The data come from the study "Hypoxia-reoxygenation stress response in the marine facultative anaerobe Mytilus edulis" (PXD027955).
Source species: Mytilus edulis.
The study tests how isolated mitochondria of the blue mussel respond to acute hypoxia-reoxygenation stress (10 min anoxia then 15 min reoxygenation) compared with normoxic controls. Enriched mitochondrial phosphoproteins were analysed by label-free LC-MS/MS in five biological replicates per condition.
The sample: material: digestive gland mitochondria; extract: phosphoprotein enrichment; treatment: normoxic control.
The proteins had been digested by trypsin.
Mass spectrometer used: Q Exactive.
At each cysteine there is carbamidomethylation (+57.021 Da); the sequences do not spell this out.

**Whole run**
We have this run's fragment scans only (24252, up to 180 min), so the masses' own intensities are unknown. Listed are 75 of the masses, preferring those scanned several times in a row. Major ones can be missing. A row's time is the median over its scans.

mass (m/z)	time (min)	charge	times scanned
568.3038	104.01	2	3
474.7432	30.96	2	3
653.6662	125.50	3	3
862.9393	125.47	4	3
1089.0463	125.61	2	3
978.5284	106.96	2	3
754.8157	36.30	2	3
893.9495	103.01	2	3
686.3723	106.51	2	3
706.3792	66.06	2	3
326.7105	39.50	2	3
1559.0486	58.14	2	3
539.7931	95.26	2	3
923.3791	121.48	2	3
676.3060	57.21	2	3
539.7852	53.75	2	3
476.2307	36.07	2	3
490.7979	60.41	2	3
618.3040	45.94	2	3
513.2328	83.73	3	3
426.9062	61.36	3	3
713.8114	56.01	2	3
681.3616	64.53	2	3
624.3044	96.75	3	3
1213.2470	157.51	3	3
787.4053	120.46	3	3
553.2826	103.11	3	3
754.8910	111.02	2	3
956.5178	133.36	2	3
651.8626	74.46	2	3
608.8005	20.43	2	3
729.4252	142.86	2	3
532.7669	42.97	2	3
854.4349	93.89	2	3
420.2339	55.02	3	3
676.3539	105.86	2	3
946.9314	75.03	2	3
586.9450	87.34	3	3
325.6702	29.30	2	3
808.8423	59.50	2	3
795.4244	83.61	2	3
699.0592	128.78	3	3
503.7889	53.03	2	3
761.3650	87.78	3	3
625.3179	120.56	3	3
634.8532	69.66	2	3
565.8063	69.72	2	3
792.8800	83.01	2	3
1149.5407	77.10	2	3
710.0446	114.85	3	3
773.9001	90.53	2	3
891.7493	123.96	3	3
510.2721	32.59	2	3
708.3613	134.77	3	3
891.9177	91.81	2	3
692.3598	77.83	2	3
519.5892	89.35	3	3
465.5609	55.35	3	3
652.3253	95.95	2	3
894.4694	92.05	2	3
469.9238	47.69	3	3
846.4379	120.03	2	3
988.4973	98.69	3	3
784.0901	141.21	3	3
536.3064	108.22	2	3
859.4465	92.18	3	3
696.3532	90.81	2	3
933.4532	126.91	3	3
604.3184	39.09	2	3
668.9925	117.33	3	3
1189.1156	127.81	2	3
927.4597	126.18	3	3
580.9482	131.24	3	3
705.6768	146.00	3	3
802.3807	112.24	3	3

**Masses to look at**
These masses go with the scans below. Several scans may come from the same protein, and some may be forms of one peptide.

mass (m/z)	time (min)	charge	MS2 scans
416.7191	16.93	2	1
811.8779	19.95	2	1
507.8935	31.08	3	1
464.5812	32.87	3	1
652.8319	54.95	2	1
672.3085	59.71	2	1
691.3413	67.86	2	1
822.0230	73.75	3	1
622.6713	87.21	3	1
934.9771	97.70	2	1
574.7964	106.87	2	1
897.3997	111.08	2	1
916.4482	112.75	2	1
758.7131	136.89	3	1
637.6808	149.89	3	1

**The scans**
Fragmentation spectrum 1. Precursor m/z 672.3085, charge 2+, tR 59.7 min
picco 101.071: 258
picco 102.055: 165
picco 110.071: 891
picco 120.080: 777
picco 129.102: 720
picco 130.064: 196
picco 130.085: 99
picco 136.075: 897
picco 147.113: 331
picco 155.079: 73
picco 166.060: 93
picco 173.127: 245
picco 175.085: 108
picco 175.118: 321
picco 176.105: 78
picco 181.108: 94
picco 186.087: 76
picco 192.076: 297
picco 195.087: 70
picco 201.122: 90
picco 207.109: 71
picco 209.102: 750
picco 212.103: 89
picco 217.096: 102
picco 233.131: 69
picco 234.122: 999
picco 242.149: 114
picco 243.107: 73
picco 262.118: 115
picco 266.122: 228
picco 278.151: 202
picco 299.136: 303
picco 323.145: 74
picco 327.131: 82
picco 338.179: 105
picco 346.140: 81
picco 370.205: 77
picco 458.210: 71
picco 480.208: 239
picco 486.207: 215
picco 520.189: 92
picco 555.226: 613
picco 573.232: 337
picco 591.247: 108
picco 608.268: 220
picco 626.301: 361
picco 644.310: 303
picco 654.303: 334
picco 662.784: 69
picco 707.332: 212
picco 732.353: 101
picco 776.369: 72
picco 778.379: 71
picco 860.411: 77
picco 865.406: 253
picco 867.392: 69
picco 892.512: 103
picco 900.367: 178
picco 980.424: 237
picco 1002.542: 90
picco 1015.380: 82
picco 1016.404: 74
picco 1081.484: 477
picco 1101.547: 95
Sequences that fit:
* NFTDSAVQSDMK isolated at M+1	90%
Peak labels:
- 147.113: y1
- 278.151: y2
- 480.208: y4
- 608.268: y5
- 707.332: y6
- 778.379: y7
- 865.406: y8
- 980.424: y9
- 1081.484: y10
- 262.118: b2
- 129.102: y1-H2O
- 130.085: y1-NH3
- 591.247: y5-NH3
- 346.140: b3-NH3
- 234.122: a2
- 662.784: prec-H2O²⁺
- 101.071: imm Q
- 120.080: imm F

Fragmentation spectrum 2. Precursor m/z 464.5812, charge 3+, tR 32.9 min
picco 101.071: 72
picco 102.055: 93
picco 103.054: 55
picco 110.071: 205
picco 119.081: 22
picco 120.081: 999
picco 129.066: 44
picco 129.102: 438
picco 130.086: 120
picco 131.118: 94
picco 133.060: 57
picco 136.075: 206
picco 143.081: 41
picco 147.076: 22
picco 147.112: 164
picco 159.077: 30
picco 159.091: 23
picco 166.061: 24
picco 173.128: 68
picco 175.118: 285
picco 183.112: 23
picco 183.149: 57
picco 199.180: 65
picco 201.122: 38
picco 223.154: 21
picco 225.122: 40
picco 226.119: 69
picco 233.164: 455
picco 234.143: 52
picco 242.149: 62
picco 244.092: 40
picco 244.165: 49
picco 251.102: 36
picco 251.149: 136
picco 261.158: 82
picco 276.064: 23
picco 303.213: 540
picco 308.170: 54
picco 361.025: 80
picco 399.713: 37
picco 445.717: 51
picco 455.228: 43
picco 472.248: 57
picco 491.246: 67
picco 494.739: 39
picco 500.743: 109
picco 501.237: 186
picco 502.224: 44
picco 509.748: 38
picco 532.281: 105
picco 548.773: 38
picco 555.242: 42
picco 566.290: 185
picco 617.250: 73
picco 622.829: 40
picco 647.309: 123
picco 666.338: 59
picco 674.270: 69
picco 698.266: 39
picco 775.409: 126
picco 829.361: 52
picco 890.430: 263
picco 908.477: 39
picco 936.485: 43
Sequences that fit:
* FILQDKDNDKR	99%
Peak labels:
- 175.118: y1
- 303.213: y2
- 532.281: y4
- 647.309: y5
- 775.409: y6
- 890.430: y7
- 445.717: y7²⁺
- 509.748: y8²⁺
- 566.290: y9²⁺
- 622.829: y10²⁺
- 261.158: b2
- 500.743: y8-H2O²⁺
- 501.237: y8-NH3²⁺
- 233.164: a2
- 242.149: int LQ
- 244.092: int QD
- 101.071: imm Q
- 120.081: imm F

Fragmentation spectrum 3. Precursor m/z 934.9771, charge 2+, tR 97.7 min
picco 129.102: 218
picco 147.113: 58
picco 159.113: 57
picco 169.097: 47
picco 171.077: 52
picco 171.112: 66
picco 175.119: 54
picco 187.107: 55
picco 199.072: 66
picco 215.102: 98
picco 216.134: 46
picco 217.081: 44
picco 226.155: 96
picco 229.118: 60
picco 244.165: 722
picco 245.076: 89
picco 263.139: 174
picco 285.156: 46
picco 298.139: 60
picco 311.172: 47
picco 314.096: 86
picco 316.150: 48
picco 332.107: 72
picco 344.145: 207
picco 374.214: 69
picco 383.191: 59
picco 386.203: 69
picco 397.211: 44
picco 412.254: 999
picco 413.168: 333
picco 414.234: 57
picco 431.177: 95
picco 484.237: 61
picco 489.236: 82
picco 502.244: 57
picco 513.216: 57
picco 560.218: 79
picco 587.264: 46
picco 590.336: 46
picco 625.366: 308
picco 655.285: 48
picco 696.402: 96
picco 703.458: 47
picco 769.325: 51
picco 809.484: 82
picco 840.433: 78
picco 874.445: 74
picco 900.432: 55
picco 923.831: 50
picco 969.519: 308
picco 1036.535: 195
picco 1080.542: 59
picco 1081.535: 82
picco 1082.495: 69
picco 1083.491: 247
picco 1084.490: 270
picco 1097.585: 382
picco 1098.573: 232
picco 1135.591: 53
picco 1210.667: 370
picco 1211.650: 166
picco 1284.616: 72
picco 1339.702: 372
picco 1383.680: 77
Sequences that fit:
* VDESVEIQCIAGGVPAPK	99%
Peak labels:
- 147.113: y1
- 244.165: y2
- 412.254: y4
- 625.366: y7
- 696.402: y8
- 809.484: y9
- 969.519: y10
- 1097.585: y11
- 1210.667: y12
- 1339.702: y13
- 215.102: b2
- 344.145: b3
- 431.177: b4
- 900.432: b8
- 129.102: y1-H2O
- 226.155: y2-H2O
- 1080.542: y11-NH3
- 413.168: b4-H2O
- 187.107: a2
- 316.150: a3
- 169.097: int PA
- 199.072: int ES-H2O
- 217.081: int ES
- 229.118: int VE
- 245.076: int DE
- 285.156: int AGGV
- 311.172: int GGVP
- 314.096: int DES-H2O
- 332.107: int DES

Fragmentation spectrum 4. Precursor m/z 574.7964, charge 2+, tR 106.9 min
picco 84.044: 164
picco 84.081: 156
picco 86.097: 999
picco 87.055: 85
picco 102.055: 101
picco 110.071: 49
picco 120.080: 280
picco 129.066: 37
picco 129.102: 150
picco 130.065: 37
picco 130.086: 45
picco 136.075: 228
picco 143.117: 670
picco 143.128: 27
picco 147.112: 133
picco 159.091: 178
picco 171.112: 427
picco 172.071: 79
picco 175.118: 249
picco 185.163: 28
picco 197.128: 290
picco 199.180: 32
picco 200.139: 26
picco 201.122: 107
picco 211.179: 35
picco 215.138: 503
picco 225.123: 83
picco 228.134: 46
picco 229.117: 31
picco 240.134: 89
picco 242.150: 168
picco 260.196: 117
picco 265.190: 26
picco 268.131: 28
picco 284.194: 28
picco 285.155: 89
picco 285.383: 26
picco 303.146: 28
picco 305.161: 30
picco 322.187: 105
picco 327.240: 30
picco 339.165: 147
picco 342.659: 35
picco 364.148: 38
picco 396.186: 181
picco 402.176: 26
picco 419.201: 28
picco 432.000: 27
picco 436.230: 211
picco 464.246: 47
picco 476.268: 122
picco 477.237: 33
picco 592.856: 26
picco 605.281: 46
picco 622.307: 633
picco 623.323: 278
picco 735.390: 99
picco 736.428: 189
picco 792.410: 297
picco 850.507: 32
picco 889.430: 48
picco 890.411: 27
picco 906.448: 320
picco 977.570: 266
Sequences that fit:
* ELNGLWNFR	99%
Peak labels:
- 175.118: y1
- 322.187: y2
- 436.230: y3
- 622.307: y4
- 735.390: y5
- 792.410: y6
- 906.448: y7
- 305.161: y2-NH3
- 419.201: y3-NH3
- 605.281: y4-NH3
- 303.146: y4-NH3²⁺
- 889.430: y7-NH3
- 225.123: b2-H2O
- 339.165: b3-H2O
- 396.186: b4-H2O
- 102.055: a1
- 215.138: a2
- 143.117: int GL-CO
- 171.112: int GL
- 172.071: int NG
- 200.139: int LN-CO
- 228.134: int LN
- 285.155: int LNG
- 84.044: imm E-H2O
- 86.097: imm L/I
- 87.055: imm N
- 120.080: imm F
- 159.091: imm W

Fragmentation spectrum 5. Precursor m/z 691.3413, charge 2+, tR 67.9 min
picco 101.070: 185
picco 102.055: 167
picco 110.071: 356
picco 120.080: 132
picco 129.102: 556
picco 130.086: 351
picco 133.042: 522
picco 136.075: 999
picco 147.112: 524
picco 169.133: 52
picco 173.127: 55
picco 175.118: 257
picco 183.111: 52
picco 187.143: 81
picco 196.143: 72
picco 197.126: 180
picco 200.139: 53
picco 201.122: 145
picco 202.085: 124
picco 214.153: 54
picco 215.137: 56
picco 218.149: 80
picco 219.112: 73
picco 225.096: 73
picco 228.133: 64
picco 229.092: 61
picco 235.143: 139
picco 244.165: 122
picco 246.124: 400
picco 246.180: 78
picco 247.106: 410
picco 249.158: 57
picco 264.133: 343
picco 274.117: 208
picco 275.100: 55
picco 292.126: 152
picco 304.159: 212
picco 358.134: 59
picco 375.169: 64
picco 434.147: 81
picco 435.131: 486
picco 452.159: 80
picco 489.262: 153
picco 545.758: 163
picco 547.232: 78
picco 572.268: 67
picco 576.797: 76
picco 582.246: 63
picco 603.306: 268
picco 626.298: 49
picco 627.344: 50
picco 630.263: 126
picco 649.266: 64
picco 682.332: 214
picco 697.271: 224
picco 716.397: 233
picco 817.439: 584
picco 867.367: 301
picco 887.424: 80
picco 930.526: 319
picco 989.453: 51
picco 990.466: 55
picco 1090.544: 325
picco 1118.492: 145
Sequences that fit:
* QYCLTLNNEVK	99%
Peak labels:
- 147.112: y1
- 246.180: y2
- 489.262: y4
- 603.306: y5
- 716.397: y6
- 817.439: y7
- 930.526: y8
- 1090.544: y9
- 292.126: b2
- 452.159: b3
- 129.102: y1-H2O
- 130.086: y1-NH3
- 274.117: b2-H2O
- 275.100: b2-NH3
- 434.147: b3-H2O
- 435.131: b3-NH3
- 547.232: b4-H2O
- 649.266: b5-NH3
- 989.453: b8-H2O
- 1118.492: b9-H2O
- 101.070: a1
- 264.133: a2
- 682.332: prec-H2O²⁺
- 187.143: int LT-CO
- 197.126: int LT-H2O
- 200.139: int LN-CO
- 215.137: int LT
- 228.133: int LN
- 229.092: int NN
- 358.134: int NNE
- 375.169: int CLT
- 102.055: imm E
- 133.042: imm C(cam)
- 136.075: imm Y

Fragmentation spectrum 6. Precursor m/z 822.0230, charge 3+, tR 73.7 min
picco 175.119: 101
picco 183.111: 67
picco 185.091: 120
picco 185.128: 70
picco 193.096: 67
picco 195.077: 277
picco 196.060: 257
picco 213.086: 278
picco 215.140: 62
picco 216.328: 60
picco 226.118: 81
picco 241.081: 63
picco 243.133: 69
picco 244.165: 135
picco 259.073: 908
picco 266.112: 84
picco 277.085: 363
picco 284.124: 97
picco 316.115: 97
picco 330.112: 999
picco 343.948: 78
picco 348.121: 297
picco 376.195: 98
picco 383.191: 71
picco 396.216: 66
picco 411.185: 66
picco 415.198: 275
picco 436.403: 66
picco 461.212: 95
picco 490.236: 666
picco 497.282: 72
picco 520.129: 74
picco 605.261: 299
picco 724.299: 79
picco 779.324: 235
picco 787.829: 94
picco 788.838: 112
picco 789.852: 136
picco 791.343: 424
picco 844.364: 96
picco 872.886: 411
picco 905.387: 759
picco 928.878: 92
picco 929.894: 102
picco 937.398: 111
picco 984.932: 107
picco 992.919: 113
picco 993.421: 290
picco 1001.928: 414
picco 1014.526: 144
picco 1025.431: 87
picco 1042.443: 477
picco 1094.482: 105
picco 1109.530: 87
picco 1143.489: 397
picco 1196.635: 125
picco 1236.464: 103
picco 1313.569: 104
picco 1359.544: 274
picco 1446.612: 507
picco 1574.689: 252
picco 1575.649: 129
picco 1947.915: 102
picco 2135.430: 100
Sequences that fit:
* EM[+15.9949]AIEEGLQSSETHNWDNSNR isolated at M+1	99%
Peak labels:
- 175.119: y1
- 376.195: y3
- 490.236: y4
- 605.261: y5
- 791.343: y6
- 905.387: y7
- 1042.443: y8
- 1143.489: y9
- 1359.544: y11
- 1446.612: y12
- 787.829: y13²⁺
- 844.364: y14²⁺
- 872.886: y15²⁺
- 937.398: y16²⁺
- 1001.928: y17²⁺
- 277.085: b2
- 348.121: b3
- 461.212: b4
- 929.894: b16²⁺
- 1025.431: y8-NH3
- 779.324: y13-NH3²⁺
- 928.878: y16-NH3²⁺
- 992.919: y17-H2O²⁺
- 993.421: y17-NH3²⁺
- 213.086: b2-CH4SO
- 259.073: b2-H2O
- 284.124: b3-CH4SO
- 330.112: b3-H2O
- 185.128: int AI
- 215.140: int IE-CO
- 243.133: int IE
- 316.115: int EEG

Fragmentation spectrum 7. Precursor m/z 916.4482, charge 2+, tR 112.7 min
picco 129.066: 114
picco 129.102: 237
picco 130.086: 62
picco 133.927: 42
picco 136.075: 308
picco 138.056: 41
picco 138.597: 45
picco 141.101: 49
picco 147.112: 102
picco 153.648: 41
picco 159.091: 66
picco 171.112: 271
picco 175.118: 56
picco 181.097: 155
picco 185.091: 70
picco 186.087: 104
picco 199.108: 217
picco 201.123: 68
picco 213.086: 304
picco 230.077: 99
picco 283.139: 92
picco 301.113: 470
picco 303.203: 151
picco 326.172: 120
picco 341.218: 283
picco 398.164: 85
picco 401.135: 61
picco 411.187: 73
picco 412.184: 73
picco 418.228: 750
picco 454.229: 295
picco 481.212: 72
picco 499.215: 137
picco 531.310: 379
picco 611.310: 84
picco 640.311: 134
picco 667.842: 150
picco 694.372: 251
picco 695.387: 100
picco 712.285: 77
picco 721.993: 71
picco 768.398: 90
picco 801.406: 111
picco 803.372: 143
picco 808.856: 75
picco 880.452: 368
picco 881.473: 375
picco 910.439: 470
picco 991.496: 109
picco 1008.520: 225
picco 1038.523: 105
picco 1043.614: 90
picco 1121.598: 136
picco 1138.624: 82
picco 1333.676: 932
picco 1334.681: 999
Sequences that fit:
* AGGDPTPDIQWYIN[+0.9840]GVK	99%
Peak labels:
- 147.112: y1
- 303.203: y3
- 418.228: y4
- 531.310: y5
- 694.372: y6
- 880.452: y7
- 1008.520: y8
- 1121.598: y9
- 1333.676: y11
- 129.066: b2
- 186.087: b3
- 301.113: b4
- 398.164: b5
- 499.215: b6
- 129.102: y1-H2O
- 130.086: y1-NH3
- 991.496: y8-NH3
- 171.112: int PT-CO
- 181.097: int PT-H2O
- 185.091: int DP-CO
- 199.108: int PT
- 213.086: int DP
- 230.077: int GGD
- 326.172: int PDI
- 411.187: int DPTP
- 454.229: int PDIQ
- 640.311: int PDIQW
- 803.372: int PDIQWY
- 136.075: imm Y
- 159.091: imm W
- 1334.681: y11 iso1

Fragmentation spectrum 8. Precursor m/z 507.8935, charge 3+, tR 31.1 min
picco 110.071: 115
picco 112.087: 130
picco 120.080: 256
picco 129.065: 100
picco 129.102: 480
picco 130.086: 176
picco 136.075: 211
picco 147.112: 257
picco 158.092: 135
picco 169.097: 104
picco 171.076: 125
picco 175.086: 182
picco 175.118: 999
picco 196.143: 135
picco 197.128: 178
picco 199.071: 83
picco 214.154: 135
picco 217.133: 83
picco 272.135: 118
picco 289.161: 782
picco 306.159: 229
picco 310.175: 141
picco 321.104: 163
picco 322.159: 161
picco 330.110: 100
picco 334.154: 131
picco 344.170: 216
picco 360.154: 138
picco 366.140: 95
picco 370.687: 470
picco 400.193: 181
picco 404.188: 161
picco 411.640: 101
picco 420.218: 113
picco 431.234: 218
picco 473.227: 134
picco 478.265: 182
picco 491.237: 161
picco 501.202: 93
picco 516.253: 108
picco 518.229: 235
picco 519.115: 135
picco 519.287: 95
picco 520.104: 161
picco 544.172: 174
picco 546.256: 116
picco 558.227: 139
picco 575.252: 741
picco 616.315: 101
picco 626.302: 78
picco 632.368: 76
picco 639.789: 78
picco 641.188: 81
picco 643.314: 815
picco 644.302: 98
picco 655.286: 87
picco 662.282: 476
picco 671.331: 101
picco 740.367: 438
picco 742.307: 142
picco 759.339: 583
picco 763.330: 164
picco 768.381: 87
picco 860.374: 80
Sequences that fit:
* NERPFDTSGNDNR	99%
Peak labels:
- 175.118: y1
- 289.161: y2
- 404.188: y3
- 518.229: y4
- 575.252: y5
- 662.282: y6
- 763.330: y7
- 639.789: y11²⁺
- 400.193: b3
- 759.339: b6
- 158.092: y1-NH3
- 272.135: y2-NH3
- 501.202: y4-NH3
- 558.227: y5-NH3
- 626.302: b5-H2O
- 742.307: b6-NH3
- 360.154: int PFD
- 516.253: int RPFD
- 112.087: imm R-NH3
- 120.080: imm F

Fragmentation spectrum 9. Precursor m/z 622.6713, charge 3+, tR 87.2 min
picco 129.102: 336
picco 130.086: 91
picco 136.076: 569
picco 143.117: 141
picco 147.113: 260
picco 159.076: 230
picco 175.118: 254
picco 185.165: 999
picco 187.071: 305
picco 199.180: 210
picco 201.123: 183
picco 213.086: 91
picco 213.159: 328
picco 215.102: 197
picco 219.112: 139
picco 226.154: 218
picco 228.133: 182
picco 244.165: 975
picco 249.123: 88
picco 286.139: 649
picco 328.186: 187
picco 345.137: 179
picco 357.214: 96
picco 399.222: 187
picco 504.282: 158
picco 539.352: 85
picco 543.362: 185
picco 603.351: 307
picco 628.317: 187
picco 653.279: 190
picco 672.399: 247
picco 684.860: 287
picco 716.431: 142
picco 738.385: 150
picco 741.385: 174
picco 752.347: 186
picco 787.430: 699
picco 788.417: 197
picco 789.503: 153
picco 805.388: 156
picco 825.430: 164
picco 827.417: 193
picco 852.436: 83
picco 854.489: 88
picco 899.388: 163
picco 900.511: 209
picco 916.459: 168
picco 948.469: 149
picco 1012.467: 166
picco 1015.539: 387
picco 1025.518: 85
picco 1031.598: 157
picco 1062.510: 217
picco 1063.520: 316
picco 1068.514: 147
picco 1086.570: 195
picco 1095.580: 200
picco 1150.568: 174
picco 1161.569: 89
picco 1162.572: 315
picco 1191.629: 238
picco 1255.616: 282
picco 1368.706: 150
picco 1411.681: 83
Sequences that fit:
* IVDAVLCNQHIVM[+15.9949]LPK	99%
Peak labels:
- 147.113: y1
- 244.165: y2
- 504.282: y4
- 603.351: y5
- 716.431: y6
- 1095.580: y9
- 1255.616: y10
- 628.317: y10²⁺
- 1368.706: y11
- 684.860: y11²⁺
- 827.417: y14²⁺
- 213.159: b2
- 328.186: b3
- 399.222: b4
- 1150.568: b10
- 129.102: y1-H2O
- 130.086: y1-NH3
- 226.154: y2-H2O
- 539.352: y5-CH4SO
- 1031.598: y9-CH4SO
- 1191.629: y10-CH4SO
- 185.165: a2
- 286.139: int VDA

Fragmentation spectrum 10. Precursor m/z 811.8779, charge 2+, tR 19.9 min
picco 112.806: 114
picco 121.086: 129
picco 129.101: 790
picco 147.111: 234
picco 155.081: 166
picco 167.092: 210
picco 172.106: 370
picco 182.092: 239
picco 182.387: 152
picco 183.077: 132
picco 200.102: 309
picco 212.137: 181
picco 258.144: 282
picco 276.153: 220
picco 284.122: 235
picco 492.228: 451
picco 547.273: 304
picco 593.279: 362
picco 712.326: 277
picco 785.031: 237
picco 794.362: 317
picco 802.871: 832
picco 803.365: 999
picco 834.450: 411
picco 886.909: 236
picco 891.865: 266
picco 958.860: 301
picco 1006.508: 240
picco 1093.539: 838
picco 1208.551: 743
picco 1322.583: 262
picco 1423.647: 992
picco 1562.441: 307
Sequences that fit:
* QATNDSGDKLTSEEK	99%
Peak labels:
- 147.111: y1
- 276.153: y2
- 492.228: y4
- 593.279: y5
- 834.450: y7
- 1006.508: y9
- 1093.539: y10
- 547.273: y10²⁺
- 1208.551: y11
- 1322.583: y12
- 1423.647: y13
- 712.326: y13²⁺
- 200.102: b2
- 129.101: y1-H2O
- 258.144: y2-H2O
- 182.092: b2-H2O
- 183.077: b2-NH3
- 284.122: b3-NH3
- 172.106: a2
- 802.871: prec-H2O²⁺
- 803.365: prec-NH3²⁺

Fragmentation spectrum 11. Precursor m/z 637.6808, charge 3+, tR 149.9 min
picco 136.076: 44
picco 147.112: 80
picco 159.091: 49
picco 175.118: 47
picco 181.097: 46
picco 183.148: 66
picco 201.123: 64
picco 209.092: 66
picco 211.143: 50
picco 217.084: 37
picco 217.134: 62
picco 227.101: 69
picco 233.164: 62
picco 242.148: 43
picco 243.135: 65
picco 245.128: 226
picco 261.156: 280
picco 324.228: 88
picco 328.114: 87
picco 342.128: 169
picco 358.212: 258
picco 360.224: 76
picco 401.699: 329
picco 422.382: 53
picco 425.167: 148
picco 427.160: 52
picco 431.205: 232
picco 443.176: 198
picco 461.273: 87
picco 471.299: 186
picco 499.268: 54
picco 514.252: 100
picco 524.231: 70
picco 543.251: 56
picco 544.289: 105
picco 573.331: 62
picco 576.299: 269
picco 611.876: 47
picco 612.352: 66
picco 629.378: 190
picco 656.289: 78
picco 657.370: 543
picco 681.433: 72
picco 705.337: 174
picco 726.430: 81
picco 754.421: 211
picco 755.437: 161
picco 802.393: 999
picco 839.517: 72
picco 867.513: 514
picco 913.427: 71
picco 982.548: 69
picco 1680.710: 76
Sequences that fit:
* WPFILPILEPEDTVNK	95%
Peak labels:
- 147.112: y1
- 261.156: y2
- 360.224: y3
- 461.273: y4
- 576.299: y5
- 705.337: y6
- 802.393: y7
- 401.699: y7²⁺
- 431.205: b3
- 544.289: b4
- 657.370: b5
- 754.421: b6
- 867.513: b7
- 913.427: y8-H2O
- 514.252: y9-NH3²⁺
- 629.378: a5
- 726.430: a6
- 839.517: a7
- 183.148: int LP-CO
- 201.123: int TV
- 209.092: int EP-H2O
- 211.143: int LP
- 217.134: int PF-CO
- 227.101: int EP
- 243.135: int LE
- 245.128: int PF
- 324.228: int ILP
- 342.128: int PED
- 358.212: int PFI
- 443.176: int PEDT
- 656.289: int PEDTVN
- 681.433: int PFILPI
- 159.091: imm W

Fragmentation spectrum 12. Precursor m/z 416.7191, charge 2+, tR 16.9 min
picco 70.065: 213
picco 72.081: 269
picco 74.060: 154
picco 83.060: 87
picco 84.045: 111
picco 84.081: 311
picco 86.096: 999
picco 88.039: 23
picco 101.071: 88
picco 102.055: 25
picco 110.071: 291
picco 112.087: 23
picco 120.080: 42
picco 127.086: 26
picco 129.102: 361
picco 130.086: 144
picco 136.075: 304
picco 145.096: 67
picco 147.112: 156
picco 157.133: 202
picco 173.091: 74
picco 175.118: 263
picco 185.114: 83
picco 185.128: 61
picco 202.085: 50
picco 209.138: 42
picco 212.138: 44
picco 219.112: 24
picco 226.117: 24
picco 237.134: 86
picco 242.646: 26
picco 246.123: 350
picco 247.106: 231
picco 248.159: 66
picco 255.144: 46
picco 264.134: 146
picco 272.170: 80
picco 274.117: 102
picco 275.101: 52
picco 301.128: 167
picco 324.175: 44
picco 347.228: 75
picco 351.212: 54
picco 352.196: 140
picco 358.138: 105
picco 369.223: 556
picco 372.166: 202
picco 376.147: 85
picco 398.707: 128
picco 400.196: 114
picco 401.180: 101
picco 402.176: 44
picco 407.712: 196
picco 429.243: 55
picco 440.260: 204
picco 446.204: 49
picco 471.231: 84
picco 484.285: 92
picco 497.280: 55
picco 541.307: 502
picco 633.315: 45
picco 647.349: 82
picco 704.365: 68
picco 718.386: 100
Sequences that fit:
* QYTAPPR	99%
Peak labels:
- 175.118: y1
- 272.170: y2
- 369.223: y3
- 440.260: y4
- 541.307: y5
- 704.365: y6
- 255.144: y2-NH3
- 351.212: y3-H2O
- 352.196: y3-NH3
- 274.117: b2-H2O
- 275.101: b2-NH3
- 376.147: b3-NH3
- 446.204: b4-H2O
- 101.071: a1
- 264.134: a2
- 407.712: prec-H2O²⁺
- 70.065: imm P
- 74.060: imm T
- 84.045: imm Q-NH3
- 112.087: imm R-NH3
- 136.075: imm Y
Likely co-fragmented peptide: LAYHVTK [z=2] - y1 147.112, b2 185.128, y2 248.159, y3 347.228, y4 484.285, y5 647.349, y6 718.386

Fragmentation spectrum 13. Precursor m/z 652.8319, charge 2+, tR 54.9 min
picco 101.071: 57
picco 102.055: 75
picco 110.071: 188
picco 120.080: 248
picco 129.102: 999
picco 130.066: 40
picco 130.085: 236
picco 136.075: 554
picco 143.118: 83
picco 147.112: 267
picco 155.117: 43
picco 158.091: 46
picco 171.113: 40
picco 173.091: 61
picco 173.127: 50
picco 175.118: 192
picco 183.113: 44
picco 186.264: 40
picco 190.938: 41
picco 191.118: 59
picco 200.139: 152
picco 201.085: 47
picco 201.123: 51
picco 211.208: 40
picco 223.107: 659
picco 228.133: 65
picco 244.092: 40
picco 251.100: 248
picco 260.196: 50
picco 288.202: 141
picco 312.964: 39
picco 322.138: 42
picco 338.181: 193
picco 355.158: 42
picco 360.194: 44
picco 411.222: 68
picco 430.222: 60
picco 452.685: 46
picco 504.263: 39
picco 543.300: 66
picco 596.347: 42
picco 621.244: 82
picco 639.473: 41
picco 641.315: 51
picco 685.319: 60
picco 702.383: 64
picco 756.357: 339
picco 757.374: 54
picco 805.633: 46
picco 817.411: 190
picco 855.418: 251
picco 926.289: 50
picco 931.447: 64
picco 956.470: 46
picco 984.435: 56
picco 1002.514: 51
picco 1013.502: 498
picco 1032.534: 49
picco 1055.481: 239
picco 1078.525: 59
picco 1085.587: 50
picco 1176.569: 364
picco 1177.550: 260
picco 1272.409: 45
Sequences that fit:
* KYGTVAFAEYR	90%
Peak labels:
- 175.118: y1
- 338.181: y2
- 685.319: y5
- 756.357: y6
- 956.470: y8
- 1013.502: y9
- 1176.569: y10
- 158.091: y1-NH3
- 322.138: int YGT
- 102.055: imm E
- 120.080: imm F
- 136.075: imm Y

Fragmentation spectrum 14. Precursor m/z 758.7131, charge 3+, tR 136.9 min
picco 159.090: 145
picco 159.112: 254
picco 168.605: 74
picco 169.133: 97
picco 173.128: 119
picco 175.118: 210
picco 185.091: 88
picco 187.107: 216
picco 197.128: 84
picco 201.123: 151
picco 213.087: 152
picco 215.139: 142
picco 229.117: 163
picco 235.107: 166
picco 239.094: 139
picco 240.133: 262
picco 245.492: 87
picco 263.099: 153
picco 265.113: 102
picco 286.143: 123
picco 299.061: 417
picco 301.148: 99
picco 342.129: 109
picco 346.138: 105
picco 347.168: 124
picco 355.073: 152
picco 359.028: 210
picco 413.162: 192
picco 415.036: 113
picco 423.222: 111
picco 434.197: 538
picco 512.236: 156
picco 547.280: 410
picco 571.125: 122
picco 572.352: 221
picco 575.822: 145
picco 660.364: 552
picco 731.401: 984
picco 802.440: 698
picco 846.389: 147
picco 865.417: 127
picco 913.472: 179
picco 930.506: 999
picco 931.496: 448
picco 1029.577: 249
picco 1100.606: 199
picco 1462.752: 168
Sequences that fit:
* SVNPDEAVAYGAAVQAAILSGDR	90%
Peak labels:
- 175.118: y1
- 347.168: y3
- 434.197: y4
- 547.280: y5
- 660.364: y6
- 731.401: y7
- 802.440: y8
- 930.506: y9
- 1029.577: y10
- 1100.606: y11
- 1462.752: y15
- 187.107: b2
- 301.148: b3
- 913.472: y9-NH3
- 159.112: a2
- 173.128: int LS-CO
- 185.091: int PD-CO
- 201.123: int LS
- 213.087: int PD
- 235.107: int AY
- 342.129: int PDE
- 413.162: int PDEA
- 512.236: int PDEAV

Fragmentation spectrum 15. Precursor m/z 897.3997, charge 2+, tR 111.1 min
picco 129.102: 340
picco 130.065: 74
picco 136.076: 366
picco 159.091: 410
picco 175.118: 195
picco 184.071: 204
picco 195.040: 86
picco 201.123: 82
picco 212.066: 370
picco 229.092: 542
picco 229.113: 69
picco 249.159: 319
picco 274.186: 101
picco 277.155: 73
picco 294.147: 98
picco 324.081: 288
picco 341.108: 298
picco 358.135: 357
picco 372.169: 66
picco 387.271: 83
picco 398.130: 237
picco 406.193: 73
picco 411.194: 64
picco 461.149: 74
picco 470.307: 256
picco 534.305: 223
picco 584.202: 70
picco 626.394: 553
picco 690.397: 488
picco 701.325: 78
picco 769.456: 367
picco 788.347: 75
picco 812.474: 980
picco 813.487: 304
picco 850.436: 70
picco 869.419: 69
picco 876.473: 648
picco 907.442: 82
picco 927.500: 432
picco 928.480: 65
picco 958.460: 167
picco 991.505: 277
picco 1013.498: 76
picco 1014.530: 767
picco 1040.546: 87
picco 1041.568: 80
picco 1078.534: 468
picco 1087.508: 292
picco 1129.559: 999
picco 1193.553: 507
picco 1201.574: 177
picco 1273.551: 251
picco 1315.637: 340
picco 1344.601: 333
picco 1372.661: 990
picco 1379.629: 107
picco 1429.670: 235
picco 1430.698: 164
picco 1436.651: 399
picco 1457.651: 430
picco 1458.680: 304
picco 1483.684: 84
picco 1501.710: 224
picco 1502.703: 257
Sequences that fit:
* NNEGWDSDWGVM[+15.9949]IVR	99%
Peak labels:
- 175.118: y1
- 274.186: y2
- 387.271: y3
- 534.305: y4
- 690.397: y6
- 876.473: y7
- 991.505: y8
- 1078.534: y9
- 1193.553: y10
- 1379.629: y11
- 1436.651: y12
- 229.092: b2
- 358.135: b3
- 470.307: y4-CH4SO
- 626.394: y6-CH4SO
- 812.474: y7-CH4SO
- 927.500: y8-CH4SO
- 1014.530: y9-CH4SO
- 1129.559: y10-CH4SO
- 1315.637: y11-CH4SO
- 1372.661: y12-CH4SO
- 1501.710: y13-CH4SO
- 212.066: b2-NH3
- 341.108: b3-NH3
- 398.130: b4-NH3
- 584.202: b5-NH3
- 159.091: imm W
- 1502.703: y13-CH4SO iso1

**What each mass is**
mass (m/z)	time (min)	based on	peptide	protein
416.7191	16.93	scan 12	QYTAPPR	NRCAM (A0A8S3Q1P9)
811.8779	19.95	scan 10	QATNDSGDKLTSEEK	HSPA1s (A0A8S3UQK8)
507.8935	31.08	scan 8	NERPFDTSGNDNR	NRCAM (A0A8S3Q1P9)
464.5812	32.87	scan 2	FILQDKDNDKR	PH-4 (A0A8S3U984)
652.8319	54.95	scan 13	KYGTVAFAEYR	NRCAM (A0A8S3Q1P9)
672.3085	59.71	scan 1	NFTDSAVQSDMK isolated at M+1	HSPA1s (A0A8S3UQK8)
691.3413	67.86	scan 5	QYCLTLNNEVK	PH-4 (A0A8S3U984)
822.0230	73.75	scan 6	EM[+15.9949]AIEEGLQSSETHNWDNSNR isolated at M+1	PH-4 (A0A8S3U984)
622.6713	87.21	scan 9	IVDAVLCNQHIVM[+15.9949]LPK	Uncharacterized protein (A0A8S3SCU9)
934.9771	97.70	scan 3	VDESVEIQCIAGGVPAPK	NRCAM (A0A8S3Q1P9)
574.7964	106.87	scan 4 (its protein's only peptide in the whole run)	ELNGLWNFR	Beta-glucuronidase (A0A8S3RL32) (rests on one peptide)
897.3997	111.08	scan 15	NNEGWDSDWGVM[+15.9949]IVR	NRCAM (A0A8S3Q1P9)
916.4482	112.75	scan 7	AGGDPTPDIQWYIN[+0.9840]GVK	NRCAM (A0A8S3Q1P9)
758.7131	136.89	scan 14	SVNPDEAVAYGAAVQAAILSGDR	HSPA1s (A0A8S3UQK8)
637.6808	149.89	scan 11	WPFILPILEPEDTVNK	Uncharacterized protein (A0A8S3SCU9)

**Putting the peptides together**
- Scans 1, 10 and 14: 3 peptides of HSPA1s (MEDL_59874, A0A8S3UQK8). These scans cover residues 385-396, 671-693 and 819-833 of its 907 residues.
- Scans 2, 5 and 6: 3 peptides of PH-4 (MEDL_52365, A0A8S3U984). These scans cover residues 28-38 and 97-128 of its 393 residues.
- Scans 3, 7, 8, 12, 13 and 15: 6 peptides of NRCAM (MEDL_4160, A0A8S3Q1P9). These scans cover residues 45-62, 68-80, 356-372, 504-518, 1077-1087 and 1186-1192 of its 1204 residues.
- Scans 9 and 11: 2 peptides of Uncharacterized protein (MEDL_32230, A0A8S3SCU9). These scans cover residues 249-280 of its 321 residues.